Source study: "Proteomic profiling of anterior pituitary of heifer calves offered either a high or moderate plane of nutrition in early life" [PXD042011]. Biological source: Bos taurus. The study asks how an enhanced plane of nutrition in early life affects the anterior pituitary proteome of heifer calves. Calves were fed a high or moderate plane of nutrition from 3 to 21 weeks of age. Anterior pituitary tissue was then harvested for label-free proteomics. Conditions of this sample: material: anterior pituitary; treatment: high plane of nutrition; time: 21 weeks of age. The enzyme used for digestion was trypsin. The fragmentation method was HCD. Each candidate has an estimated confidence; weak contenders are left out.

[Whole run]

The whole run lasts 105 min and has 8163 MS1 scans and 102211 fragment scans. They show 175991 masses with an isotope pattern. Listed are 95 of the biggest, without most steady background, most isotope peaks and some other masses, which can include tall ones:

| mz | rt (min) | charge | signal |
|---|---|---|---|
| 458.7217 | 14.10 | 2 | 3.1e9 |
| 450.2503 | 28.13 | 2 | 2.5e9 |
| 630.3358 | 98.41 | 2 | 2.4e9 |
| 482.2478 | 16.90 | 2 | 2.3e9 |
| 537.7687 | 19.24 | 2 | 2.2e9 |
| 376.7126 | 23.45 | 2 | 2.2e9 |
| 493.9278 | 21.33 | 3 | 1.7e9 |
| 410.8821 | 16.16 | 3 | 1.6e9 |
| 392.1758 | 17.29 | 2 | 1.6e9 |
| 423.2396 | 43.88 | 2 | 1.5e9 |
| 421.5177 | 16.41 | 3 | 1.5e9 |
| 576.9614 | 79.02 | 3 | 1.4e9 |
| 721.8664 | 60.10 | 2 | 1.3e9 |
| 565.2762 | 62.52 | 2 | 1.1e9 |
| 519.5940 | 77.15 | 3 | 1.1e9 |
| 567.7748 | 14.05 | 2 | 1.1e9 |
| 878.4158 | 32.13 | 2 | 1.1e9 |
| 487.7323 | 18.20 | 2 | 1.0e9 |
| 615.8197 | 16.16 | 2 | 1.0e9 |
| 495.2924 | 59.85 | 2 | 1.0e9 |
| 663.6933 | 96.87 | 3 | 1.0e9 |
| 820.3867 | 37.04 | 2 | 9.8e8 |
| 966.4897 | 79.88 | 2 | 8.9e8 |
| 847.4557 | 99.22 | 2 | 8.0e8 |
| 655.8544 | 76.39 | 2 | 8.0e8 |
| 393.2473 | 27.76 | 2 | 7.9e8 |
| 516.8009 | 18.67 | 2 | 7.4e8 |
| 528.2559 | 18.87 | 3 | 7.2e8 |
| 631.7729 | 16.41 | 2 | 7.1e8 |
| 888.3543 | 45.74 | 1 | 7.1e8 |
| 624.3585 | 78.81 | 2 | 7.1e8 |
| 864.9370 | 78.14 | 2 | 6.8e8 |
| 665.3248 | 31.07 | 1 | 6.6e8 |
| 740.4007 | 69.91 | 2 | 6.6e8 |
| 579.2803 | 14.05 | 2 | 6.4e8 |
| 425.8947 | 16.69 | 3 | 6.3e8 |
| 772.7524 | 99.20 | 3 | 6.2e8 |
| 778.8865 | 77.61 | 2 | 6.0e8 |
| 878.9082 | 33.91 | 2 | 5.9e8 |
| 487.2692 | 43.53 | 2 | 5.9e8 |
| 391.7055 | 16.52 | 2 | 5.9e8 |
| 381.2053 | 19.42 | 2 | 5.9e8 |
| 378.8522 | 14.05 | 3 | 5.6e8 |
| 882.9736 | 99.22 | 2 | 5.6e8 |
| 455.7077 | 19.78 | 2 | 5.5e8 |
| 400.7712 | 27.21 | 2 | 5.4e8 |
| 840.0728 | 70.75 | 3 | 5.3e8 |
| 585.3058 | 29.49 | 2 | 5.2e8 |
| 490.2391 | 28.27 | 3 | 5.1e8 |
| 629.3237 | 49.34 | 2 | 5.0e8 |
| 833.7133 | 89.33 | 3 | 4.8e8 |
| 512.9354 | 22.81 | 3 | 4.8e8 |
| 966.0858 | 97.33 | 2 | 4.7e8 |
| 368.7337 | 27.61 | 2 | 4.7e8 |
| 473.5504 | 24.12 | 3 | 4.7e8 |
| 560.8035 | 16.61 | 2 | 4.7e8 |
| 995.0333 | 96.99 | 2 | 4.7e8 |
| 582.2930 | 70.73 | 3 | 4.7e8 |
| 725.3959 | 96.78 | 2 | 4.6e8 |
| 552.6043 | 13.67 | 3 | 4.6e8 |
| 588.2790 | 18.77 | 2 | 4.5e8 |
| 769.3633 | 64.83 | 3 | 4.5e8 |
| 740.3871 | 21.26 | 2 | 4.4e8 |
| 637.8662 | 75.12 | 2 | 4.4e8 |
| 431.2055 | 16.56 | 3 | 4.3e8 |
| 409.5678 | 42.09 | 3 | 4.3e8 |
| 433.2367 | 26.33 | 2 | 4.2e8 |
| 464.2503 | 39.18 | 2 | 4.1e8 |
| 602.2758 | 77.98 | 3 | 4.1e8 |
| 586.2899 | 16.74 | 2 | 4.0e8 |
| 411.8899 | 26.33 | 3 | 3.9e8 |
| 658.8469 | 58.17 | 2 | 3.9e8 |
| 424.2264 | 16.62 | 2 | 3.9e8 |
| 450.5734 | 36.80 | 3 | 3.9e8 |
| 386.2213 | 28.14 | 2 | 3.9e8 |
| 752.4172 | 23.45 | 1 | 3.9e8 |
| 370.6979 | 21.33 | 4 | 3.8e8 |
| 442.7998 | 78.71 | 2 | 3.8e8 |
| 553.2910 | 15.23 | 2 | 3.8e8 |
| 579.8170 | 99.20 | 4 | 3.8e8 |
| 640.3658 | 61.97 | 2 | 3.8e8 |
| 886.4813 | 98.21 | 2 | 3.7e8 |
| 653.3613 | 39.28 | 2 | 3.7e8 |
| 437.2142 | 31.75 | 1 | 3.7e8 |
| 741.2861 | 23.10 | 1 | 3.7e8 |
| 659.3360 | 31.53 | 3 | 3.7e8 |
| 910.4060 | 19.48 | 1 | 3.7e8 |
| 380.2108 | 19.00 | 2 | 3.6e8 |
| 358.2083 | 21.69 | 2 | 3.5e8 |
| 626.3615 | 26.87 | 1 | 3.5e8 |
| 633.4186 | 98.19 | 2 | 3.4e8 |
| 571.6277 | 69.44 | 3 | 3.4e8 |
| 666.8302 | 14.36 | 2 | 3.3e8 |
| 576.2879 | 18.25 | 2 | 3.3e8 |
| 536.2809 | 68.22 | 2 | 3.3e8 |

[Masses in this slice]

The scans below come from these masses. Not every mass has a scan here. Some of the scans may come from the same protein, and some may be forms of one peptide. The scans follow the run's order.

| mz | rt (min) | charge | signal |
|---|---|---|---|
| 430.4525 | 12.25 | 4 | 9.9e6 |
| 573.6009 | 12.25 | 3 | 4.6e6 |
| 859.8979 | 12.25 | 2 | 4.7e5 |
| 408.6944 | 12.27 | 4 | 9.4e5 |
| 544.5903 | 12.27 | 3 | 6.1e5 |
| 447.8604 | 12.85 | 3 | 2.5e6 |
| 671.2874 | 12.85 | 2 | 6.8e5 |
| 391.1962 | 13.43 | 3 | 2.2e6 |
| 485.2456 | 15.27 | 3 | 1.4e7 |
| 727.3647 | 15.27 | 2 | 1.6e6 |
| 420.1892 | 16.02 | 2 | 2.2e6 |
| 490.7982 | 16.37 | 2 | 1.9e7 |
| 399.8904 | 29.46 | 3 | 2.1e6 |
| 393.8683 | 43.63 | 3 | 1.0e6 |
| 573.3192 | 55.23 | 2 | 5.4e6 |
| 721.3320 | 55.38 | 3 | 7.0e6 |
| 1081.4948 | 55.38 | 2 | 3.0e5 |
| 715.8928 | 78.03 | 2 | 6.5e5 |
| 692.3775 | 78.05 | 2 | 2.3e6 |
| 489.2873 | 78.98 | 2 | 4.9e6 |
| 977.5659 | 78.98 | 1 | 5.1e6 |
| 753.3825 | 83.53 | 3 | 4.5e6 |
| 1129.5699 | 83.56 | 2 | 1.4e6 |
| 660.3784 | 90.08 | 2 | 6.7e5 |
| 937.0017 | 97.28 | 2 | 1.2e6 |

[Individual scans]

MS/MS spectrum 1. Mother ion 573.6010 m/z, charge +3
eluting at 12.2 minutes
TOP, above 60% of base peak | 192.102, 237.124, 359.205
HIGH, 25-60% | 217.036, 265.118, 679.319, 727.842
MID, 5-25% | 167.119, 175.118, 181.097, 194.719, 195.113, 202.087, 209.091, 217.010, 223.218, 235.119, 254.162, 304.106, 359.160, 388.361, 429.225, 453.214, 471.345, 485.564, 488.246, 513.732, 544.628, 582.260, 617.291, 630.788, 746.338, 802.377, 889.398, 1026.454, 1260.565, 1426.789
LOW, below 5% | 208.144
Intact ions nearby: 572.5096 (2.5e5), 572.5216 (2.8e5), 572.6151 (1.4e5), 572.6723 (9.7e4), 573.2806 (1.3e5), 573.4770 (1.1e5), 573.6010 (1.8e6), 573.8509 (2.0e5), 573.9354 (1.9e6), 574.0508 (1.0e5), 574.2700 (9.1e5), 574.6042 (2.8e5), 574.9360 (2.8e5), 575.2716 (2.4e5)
What it could be:
* YTPPPHHSGQEEPRS - confident
Peak annotations: 167.119 = internal PP-CO | 195.113 = internal PP | 235.119 = internal PH | 237.124 = a2 | 254.162 = internal PR | 265.118 = b2 | 359.205 = y3 | 429.225 = internal PPPH | 453.214 = y12+++ | 485.564 = y13+++ | 488.246 = y4 | 513.732 = y9++ | 582.260 = y10++ | 617.291 = y5 | 630.788 = y11++ | 679.319 = y12++ | 727.842 = y13++ | 802.377 = y7 | 889.398 = y8 | 1026.454 = y9 | 1260.565 = y11

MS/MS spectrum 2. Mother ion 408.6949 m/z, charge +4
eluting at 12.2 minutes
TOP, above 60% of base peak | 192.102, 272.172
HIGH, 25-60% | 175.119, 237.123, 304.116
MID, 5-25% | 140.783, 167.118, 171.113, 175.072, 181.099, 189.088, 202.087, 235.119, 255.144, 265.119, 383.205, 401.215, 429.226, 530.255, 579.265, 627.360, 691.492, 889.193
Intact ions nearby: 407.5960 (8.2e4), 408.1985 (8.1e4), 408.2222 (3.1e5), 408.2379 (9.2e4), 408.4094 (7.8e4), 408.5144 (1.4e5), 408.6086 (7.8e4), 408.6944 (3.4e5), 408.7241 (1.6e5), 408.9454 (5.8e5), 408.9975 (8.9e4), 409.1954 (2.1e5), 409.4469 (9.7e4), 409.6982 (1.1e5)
Relative to scan 1, this peptide measures about 87.03 Da lighter. Shared peaks include scan 1's b2. Shifted by that mass: that scan's y3 to 272.172 (y2 here), y4 to 401.215 (y3 here), y5 to 530.255 (y4 here).
What it could be:
* YTPPPHHSGQEEPR - probable
Peak annotations: 175.119 = y1 | 235.119 = internal PH | 237.123 = a2 | 255.144 = y2-NH3 | 265.119 = b2 | 272.172 = y2 | 383.205 = y3-H2O | 401.215 = y3 | 429.226 = internal PPPH | 530.255 = y4

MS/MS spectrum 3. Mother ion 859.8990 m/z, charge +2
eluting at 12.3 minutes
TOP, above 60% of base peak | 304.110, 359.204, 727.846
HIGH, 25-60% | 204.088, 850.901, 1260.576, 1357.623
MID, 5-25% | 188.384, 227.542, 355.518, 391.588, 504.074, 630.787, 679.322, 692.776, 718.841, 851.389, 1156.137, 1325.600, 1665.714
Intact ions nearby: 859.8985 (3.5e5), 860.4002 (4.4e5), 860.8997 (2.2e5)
Same neutral mass as scan 1, in a different charge state and at about the same time. The peaks in common include that scan's y3, y11, y11++, y12++ and y13++.
What it could be:
* YTPPPHHSGQEEPRS - probable
Peak annotations: 359.204 = y3 | 630.787 = y11++ | 679.322 = y12++ | 718.841 = y13-H2O++ | 727.846 = y13++ | 850.901 = p-H2O++ | 851.389 = p-NH3++ | 1260.576 = y11 | 1357.623 = y12

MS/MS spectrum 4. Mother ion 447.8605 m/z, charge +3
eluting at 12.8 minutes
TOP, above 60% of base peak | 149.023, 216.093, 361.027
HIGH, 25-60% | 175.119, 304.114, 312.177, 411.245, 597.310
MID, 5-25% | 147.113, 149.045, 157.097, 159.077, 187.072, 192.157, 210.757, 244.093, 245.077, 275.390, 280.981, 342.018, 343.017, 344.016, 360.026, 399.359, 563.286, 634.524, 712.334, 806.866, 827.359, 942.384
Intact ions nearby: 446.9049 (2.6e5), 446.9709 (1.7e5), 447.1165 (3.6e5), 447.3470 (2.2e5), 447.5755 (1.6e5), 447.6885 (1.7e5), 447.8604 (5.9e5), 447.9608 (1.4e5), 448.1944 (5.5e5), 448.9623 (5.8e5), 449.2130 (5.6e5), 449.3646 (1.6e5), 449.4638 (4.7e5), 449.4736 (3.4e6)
What it could be:
* GVGGEDDDGEVHR - confident
Peak annotations: 157.097 = b2 | 175.119 = y1 | 244.093 = internal GGE | 312.177 = y2 | 411.245 = y3 | 597.310 = y5 | 712.334 = y6 | 827.359 = y7 | 942.384 = y8

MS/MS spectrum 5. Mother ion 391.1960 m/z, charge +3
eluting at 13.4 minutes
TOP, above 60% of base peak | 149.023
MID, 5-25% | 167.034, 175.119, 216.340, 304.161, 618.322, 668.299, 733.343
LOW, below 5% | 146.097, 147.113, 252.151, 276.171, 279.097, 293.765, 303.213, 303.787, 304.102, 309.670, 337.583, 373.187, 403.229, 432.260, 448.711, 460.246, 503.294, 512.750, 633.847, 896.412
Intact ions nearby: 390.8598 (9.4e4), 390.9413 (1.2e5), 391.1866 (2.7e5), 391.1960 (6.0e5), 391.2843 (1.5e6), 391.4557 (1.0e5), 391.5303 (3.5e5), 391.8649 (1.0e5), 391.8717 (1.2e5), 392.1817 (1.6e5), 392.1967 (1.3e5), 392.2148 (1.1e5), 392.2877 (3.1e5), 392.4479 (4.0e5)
What it could be:
* FKYDDAERK - confident
Peak annotations: 147.113 = y1 | 252.151 = y4++ | 276.171 = b2 | 303.213 = y2 | 432.260 = y3 | 448.711 = y7++ | 503.294 = y4 | 512.750 = y8++ | 618.322 = y5 | 733.343 = y6 | 896.412 = y7

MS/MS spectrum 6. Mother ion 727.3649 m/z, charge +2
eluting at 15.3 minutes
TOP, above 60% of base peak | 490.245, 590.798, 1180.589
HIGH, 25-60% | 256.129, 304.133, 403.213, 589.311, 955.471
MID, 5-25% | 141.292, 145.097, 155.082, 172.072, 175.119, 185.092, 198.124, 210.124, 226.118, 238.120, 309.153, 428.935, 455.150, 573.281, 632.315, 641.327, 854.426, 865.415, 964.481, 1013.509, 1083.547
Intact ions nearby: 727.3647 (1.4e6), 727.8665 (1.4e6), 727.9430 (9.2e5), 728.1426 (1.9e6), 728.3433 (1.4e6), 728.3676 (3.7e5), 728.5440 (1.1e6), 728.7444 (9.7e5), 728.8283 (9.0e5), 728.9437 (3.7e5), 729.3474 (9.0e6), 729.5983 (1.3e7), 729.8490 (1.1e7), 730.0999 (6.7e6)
What it could be:
* ATTPQTQHVSPMR - confident
Peak annotations: 145.097 = a2 | 155.082 = b2-H2O | 175.119 = y1 | 185.092 = internal SP | 198.124 = internal PQ-CO | 226.118 = internal PQ | 256.129 = b3-H2O | 403.213 = y3 | 490.245 = y4 | 589.311 = y5 | 590.798 = y10++ | 632.315 = y11-H2O++ | 641.327 = y11++ | 854.426 = y7 | 865.415 = b8 | 955.471 = y8 | 964.481 = b9 | 1083.547 = y9 | 1180.589 = y10

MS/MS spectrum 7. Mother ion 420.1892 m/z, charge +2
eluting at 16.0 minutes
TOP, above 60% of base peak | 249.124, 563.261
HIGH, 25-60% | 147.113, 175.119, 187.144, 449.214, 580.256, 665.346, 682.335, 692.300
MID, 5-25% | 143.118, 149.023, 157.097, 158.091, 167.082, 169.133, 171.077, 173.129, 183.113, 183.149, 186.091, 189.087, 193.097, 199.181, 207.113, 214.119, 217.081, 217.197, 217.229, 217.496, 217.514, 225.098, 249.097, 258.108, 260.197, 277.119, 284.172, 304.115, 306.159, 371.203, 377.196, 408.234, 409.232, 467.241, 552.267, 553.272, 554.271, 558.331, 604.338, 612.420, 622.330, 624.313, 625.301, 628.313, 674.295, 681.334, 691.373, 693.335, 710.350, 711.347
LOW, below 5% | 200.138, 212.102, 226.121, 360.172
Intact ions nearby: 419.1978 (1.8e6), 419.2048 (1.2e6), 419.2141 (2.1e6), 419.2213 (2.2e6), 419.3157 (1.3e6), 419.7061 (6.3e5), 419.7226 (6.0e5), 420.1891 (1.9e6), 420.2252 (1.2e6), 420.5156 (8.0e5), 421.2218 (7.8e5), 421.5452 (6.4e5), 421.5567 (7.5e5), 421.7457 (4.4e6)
What it could be:
* FEGEAMR - confident
Peak annotations: 158.091 = y1-NH3 | 175.119 = y1 | 249.124 = a2 | 258.108 = internal GEA | 277.119 = b2 | 306.159 = y2 | 360.172 = y3-NH3 | 377.196 = y3 | 563.261 = y5 | 674.295 = y6-H2O | 692.300 = y6
Likely interfering peptide: GVGASGSFR, 2+, precursor 419.21. Ions: 157.097 = b2 | 214.119 = b3 | 553.272 = y5 | 624.313 = y6 | 681.334 = y7

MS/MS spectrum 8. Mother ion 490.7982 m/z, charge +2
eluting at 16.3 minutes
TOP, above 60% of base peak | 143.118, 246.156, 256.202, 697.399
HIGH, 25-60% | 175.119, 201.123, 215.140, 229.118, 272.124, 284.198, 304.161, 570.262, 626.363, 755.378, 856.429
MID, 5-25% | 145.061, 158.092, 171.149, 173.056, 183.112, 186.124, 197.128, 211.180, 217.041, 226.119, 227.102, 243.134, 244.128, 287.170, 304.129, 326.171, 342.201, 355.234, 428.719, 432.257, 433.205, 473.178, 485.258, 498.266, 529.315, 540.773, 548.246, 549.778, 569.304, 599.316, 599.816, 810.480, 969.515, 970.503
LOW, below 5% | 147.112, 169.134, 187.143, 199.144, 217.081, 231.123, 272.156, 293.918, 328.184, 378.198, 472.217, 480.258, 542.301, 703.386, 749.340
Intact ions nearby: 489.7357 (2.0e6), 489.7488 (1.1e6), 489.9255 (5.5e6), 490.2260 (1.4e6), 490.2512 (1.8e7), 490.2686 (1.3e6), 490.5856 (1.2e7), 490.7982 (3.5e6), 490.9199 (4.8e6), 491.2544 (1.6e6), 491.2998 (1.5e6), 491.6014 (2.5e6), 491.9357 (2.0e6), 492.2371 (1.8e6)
What it could be: no peptide assigned

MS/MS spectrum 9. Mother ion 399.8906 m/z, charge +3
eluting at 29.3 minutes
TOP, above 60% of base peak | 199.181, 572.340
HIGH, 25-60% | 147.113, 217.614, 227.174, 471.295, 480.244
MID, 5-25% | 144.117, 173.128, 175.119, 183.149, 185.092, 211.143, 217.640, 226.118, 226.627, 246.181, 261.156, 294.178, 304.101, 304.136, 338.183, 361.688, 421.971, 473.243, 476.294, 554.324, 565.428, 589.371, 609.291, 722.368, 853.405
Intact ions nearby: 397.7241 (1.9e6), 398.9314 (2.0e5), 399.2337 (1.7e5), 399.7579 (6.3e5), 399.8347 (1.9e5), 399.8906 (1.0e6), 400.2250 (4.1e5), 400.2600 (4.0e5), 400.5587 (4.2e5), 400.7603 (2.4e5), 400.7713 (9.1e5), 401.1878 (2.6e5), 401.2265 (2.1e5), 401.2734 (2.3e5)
What it could be:
* RWHELMVVK - confident
Peak annotations: 147.113 = y1 | 173.128 = y3++ | 246.181 = y2 | 361.688 = b5++ | 473.243 = internal ELMV | 476.294 = y4 | 480.244 = b3 | 572.340 = y5-NH3 | 589.371 = y5 | 609.291 = b4 | 722.368 = b5 | 853.405 = b6

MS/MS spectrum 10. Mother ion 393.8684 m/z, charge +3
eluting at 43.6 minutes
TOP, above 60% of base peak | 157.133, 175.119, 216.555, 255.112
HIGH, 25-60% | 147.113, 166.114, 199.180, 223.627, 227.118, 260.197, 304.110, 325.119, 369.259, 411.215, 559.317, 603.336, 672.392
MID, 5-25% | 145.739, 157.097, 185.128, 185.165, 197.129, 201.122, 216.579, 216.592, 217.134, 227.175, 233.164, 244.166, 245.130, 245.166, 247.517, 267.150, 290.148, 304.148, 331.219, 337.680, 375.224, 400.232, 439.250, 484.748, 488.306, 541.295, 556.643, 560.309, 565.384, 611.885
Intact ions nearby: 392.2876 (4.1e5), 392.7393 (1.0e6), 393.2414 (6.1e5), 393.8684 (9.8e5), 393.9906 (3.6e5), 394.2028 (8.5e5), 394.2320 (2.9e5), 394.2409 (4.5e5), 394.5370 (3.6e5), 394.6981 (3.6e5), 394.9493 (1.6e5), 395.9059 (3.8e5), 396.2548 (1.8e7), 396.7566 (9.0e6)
What it could be:
* NPFFLDDRR - confident
Peak annotations: 166.114 = y2++ | 175.119 = y1 | 223.627 = y3++ | 331.219 = y2 | 337.680 = y5++ | 411.215 = y6++ | 484.748 = y7++

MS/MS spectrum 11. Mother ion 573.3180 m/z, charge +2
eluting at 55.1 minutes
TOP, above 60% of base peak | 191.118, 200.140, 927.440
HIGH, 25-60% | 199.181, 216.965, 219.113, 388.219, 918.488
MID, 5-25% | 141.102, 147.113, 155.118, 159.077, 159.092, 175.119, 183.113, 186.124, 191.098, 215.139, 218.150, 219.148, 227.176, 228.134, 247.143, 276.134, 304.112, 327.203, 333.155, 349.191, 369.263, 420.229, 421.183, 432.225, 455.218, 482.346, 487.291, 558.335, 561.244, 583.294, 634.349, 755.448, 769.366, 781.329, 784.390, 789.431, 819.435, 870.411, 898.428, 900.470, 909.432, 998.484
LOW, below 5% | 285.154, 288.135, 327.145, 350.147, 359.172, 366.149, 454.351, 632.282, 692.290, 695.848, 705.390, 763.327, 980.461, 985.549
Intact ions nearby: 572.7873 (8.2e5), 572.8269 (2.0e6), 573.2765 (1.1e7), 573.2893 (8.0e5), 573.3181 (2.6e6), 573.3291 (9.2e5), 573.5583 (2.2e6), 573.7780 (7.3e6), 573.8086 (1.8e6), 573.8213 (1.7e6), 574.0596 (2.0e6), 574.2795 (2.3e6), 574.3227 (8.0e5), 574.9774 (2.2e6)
What it could be:
* NIVNAFVPSGK - confident
Peak annotations: 147.113 = y1 | 186.124 = y2-H2O | 200.140 = a2 | 228.134 = b2 | 285.154 = internal VNA | 327.203 = b3 | 333.155 = internal NAF | 388.219 = y4 | 432.225 = internal VNAF | 487.291 = y5 | 634.349 = y6 | 705.390 = y7 | 819.435 = y8

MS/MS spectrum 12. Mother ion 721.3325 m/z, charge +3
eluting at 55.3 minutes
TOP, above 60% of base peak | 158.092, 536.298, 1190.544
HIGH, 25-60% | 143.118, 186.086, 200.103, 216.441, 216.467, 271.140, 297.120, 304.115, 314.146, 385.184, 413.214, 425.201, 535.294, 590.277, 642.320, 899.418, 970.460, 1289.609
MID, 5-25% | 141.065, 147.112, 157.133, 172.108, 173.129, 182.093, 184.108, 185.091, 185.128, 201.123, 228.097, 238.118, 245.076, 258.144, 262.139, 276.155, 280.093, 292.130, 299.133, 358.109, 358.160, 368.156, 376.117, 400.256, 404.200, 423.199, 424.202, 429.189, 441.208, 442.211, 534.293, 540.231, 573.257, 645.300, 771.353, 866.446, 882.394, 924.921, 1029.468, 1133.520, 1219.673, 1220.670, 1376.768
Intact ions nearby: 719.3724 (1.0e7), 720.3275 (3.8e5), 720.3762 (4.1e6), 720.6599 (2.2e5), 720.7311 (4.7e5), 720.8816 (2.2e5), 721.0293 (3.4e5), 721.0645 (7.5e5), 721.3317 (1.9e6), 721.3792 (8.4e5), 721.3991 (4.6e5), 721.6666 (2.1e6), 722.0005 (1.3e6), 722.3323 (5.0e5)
What it could be:
* NAQAIEDMVGYAQETQHEK - confident
Peak annotations: 147.112 = y1 | 157.133 = internal AI-CO | 158.092 = a2 | 172.108 = internal AQ-CO | 185.128 = internal AI | 186.086 = b2 | 200.103 = internal AQ | 245.076 = internal ED | 258.144 = y2-H2O | 271.140 = y4++ | 276.155 = y2 | 292.130 = internal GYA | 297.120 = b3-NH3 | 314.146 = b3 | 358.109 = internal EDM-H2O | 358.160 = internal IED | 368.156 = b4-NH3 | 376.117 = internal EDM | 385.184 = b4 | 413.214 = y3 | 441.208 = y7-H2O++ | 642.320 = y5 | 645.300 = y11++ | 771.353 = y6 | 882.394 = y7-NH3 | 899.418 = y7 | 924.921 = y16++ | 970.460 = y8 | 1029.468 = b10 | 1133.520 = y9 | 1190.544 = y10 | 1289.609 = y11

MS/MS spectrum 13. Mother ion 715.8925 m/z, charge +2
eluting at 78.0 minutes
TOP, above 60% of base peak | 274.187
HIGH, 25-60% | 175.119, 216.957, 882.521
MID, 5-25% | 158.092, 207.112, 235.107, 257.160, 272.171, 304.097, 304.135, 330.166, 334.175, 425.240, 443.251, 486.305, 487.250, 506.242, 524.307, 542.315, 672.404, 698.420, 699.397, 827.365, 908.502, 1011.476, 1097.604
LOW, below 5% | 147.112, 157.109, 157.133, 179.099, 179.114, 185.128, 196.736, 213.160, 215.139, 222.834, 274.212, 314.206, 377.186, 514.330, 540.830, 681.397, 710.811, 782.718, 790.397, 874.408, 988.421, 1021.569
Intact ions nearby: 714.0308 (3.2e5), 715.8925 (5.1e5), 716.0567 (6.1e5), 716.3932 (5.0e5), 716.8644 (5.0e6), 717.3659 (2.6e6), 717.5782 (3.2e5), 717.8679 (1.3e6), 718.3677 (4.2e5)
What it could be:
* SFVSQPWITIPR - confident
Peak annotations: 157.109 = y1-H2O | 158.092 = y1-NH3 | 175.119 = y1 | 207.112 = a2 | 235.107 = b2 | 272.171 = y2 | 334.175 = b3 | 486.305 = y4 | 882.521 = y7 | 1097.604 = y9

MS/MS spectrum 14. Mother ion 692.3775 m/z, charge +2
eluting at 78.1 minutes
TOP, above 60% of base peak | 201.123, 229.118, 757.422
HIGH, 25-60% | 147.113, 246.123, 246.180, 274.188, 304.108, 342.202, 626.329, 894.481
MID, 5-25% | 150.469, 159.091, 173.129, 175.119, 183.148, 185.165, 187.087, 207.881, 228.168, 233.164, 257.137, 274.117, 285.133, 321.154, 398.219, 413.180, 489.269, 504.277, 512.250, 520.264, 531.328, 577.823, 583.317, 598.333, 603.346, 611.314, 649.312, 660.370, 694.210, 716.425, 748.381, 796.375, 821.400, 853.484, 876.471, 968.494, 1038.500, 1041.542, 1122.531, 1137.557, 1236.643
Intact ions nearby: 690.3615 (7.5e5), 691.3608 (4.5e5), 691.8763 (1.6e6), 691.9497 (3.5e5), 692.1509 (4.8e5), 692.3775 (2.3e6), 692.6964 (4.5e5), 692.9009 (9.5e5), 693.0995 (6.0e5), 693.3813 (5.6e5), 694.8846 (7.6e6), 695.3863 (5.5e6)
What it could be:
* DLLFHPEWVVK isolated at M+1 - confident
Peak annotations: 147.113 = y1 | 159.091 = imm. W | 201.123 = a2 | 228.168 = y2-H2O | 229.118 = b2 | 246.180 = y2 | 257.137 = internal FH-CO | 285.133 = internal FH | 342.202 = b3 | 398.219 = internal LFH | 413.180 = internal PEW | 489.269 = b4 | 512.250 = internal PEWV | 531.328 = y4 | 577.823 = y9++ | 598.333 = a5 | 611.314 = internal PEWVV | 626.329 = b5 | 660.370 = y5 | 757.422 = y6 | 876.471 = y7-H2O | 894.481 = y7 | 1038.500 = b8 | 1041.542 = y8 | 1236.643 = b10

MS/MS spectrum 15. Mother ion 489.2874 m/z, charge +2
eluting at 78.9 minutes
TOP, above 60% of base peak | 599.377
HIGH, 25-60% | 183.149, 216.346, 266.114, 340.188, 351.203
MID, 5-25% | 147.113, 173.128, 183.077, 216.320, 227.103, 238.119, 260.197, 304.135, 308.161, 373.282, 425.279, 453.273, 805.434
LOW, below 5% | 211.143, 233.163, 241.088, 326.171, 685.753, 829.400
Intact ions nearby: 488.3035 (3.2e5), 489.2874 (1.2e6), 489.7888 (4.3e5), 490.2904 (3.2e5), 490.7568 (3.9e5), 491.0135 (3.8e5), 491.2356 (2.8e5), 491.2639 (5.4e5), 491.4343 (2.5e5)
What it could be:
* [Gln->pyro-Glu]-QGPIPELLK - confident
Peak annotations: 147.113 = y1 | 183.149 = internal PI-CO | 211.143 = internal PI | 227.103 = internal PE | 238.119 = a3 | 260.197 = y2 | 266.114 = b3 | 340.188 = internal IPE | 373.282 = y3 | 453.273 = internal IPEL | 599.377 = y5

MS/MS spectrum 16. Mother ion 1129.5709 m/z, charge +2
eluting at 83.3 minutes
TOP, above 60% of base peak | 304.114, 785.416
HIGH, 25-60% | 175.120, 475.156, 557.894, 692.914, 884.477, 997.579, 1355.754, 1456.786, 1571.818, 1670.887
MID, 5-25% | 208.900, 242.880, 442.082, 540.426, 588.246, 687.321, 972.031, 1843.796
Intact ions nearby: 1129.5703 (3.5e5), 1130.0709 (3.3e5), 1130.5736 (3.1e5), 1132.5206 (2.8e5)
What it could be:
* GGC[Carbamidomethyl]EAIVDTGTSLIVGPVEEVR - probable
Peak annotations: 175.120 = y1 | 475.156 = b5 | 588.246 = b6 | 687.321 = b7 | 785.416 = y7 | 884.477 = y8 | 997.579 = y9 | 1355.754 = y13 | 1456.786 = y14 | 1571.818 = y15 | 1670.887 = y16

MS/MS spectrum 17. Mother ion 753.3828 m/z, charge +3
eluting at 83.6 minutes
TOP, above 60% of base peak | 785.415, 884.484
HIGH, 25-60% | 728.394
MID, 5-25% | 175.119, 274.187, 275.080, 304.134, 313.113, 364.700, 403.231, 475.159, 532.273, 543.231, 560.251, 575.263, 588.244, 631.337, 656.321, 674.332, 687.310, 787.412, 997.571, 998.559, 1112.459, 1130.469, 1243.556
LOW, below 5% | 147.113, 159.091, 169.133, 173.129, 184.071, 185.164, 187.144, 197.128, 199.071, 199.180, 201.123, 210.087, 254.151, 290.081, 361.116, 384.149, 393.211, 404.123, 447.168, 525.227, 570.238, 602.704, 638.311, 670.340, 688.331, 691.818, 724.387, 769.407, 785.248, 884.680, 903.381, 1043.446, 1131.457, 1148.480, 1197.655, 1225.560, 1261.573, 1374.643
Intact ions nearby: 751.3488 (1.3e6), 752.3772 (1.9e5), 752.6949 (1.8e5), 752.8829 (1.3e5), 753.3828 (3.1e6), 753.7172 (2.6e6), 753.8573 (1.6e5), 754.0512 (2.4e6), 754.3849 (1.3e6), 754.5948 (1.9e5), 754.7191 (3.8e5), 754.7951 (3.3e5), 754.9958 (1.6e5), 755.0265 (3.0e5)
Same neutral mass as scan 16, at another charge and at about the same time. Recurring here: scan 16's b5, b6, b7, y1, y7, y8 and y9.
What it could be:
* GGC[Carbamidomethyl]EAIVDTGTSLIVGPVEEVR - confident
Peak annotations: 169.133 = internal PV-CO | 173.129 = internal SL-CO | 175.119 = y1 | 197.128 = internal PV | 201.123 = internal SL | 254.151 = internal VGP | 274.187 = y2 | 275.080 = b3 | 290.081 = internal C[Carbamidomethyl]E | 361.116 = internal C[Carbamidomethyl]EA | 364.700 = y6++ | 393.211 = y7++ | 403.231 = y3 | 404.123 = b4 | 447.168 = a5 | 475.159 = b5 | 532.273 = y4 | 560.251 = a6 | 570.238 = b6-H2O | 588.244 = b6 | 631.337 = y5 | 687.310 = b7 | 728.394 = y6 | 785.415 = y7 | 884.484 = y8 | 903.381 = b9 | 997.571 = y9 | 1043.446 = b11-H2O | 1130.469 = b12-H2O | 1148.480 = b12 | 1243.556 = b13-H2O | 1261.573 = b13 | 1374.643 = b14

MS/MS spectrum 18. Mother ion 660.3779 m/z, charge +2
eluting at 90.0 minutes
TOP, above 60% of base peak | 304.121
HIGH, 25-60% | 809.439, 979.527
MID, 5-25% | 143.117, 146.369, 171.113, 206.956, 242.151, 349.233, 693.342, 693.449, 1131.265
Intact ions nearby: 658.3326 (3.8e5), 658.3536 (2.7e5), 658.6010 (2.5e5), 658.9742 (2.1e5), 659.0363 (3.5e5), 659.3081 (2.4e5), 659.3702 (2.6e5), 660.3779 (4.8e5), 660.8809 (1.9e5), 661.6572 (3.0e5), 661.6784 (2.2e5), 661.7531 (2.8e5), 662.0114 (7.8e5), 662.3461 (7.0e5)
What it could be:
* GLAVGIALVMYGR - probable
Peak annotations: 143.117 = a2 | 171.113 = b2 | 242.151 = b3 | 809.439 = y7 | 979.527 = y9

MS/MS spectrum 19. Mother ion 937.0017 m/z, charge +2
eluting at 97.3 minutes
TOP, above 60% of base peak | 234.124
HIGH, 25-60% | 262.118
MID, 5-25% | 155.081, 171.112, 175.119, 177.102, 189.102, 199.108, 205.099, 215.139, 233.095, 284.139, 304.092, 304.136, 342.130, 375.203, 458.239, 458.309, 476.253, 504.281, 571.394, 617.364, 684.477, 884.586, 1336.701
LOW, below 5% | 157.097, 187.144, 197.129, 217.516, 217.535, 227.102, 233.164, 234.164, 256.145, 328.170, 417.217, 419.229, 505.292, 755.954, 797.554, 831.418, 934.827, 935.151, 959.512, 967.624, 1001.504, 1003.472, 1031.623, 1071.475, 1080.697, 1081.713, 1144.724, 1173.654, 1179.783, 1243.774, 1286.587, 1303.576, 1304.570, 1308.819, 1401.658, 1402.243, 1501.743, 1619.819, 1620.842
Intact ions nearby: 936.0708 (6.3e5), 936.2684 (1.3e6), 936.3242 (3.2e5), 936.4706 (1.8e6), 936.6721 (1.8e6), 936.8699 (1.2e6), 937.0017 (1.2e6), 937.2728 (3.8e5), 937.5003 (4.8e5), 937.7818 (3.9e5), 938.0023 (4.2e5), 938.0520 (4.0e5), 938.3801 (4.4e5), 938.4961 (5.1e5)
What it could be:
* GPVPWYTINLDLPPYK - probable
Peak annotations: 155.081 = b2 | 504.281 = y4 | 617.364 = y5 | 959.512 = y8 | 1173.654 = y10 | 1336.701 = y11 | 1619.819 = y13

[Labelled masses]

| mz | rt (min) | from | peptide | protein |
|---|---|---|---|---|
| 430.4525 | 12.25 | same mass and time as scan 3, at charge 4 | YTPPPHHSGQEEPRS | NDUFS5 |
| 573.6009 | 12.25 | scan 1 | YTPPPHHSGQEEPRS | NDUFS5 |
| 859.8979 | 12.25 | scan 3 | YTPPPHHSGQEEPRS | NDUFS5 |
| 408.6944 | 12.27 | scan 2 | YTPPPHHSGQEEPR | NDUFS5 |
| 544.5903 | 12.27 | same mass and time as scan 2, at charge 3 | YTPPPHHSGQEEPR | NDUFS5 |
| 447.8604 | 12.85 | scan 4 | GVGGEDDDGEVHR | TP53I11 |
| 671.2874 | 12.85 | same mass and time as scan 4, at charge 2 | GVGGEDDDGEVHR | TP53I11 |
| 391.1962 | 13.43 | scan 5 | FKYDDAERK | eef1d |
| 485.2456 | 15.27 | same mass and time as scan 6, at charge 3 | ATTPQTQHVSPMR | eef1d |
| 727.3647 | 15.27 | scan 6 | ATTPQTQHVSPMR | eef1d |
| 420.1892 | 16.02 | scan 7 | FEGEAMR | SAT2 |
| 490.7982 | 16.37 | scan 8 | unknown | - |
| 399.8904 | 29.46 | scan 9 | RWHELMVVK | ASAH1 |
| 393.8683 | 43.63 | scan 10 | NPFFLDDRR | ASAH1 |
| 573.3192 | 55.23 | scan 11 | NIVNAFVPSGK | ASAH1 |
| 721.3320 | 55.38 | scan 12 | NAQAIEDMVGYAQETQHEK | PSMD1 |
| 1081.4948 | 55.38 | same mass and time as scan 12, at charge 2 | NAQAIEDMVGYAQETQHEK | PSMD1 |
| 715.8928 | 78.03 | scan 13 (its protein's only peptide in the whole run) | SFVSQPWITIPR | CENPC (rests on one peptide) |
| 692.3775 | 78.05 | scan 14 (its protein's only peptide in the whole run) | DLLFHPEWVVK isolated at M+1 | TNPO2 (rests on one peptide) |
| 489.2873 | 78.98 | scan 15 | [Gln->pyro-Glu]-QGPIPELLK | CTSD |
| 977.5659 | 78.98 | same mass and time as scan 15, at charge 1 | [Gln->pyro-Glu]-QGPIPELLK | CTSD |
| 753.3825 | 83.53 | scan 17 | GGC[Carbamidomethyl]EAIVDTGTSLIVGPVEEVR | CTSD |
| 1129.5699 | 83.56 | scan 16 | GGC[Carbamidomethyl]EAIVDTGTSLIVGPVEEVR | CTSD |
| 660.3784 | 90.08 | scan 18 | GLAVGIALVMYGR | PSMD1 |
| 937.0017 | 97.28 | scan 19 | GPVPWYTINLDLPPYK | ASAH1 |

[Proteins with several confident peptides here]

- Scans 1, 2 and 3: 2 peptides of NADH dehydrogenase [ubiquinone] iron-sulfur protein 5 (NDUFS5, Q02379). These scans cover residues 92-106 of its 106 residues.
- Scans 5 and 6: 2 peptides of Elongation factor 1-delta (eef1d, L7R4Y6). These scans cover residues 416-424 and 524-536 of its 680 residues.
- Scans 9, 10, 11 and 19: 4 peptides of Acid ceramidase (ASAH1, Q17QB3). These scans cover residues 45-69, 82-92 and 326-334 of its 395 residues.
- Scans 12 and 18: 2 peptides of 26S proteasome non-ATPase regulatory subunit 1 (PSMD1, A0AAA9TQK0). These scans cover residues 532-550 and 554-566 of its 960 residues.
- Scans 15, 16 and 17: 2 peptides of Cathepsin D (CTSD, P80209). These scans cover residues 44-52 and 266-287 of its 390 residues.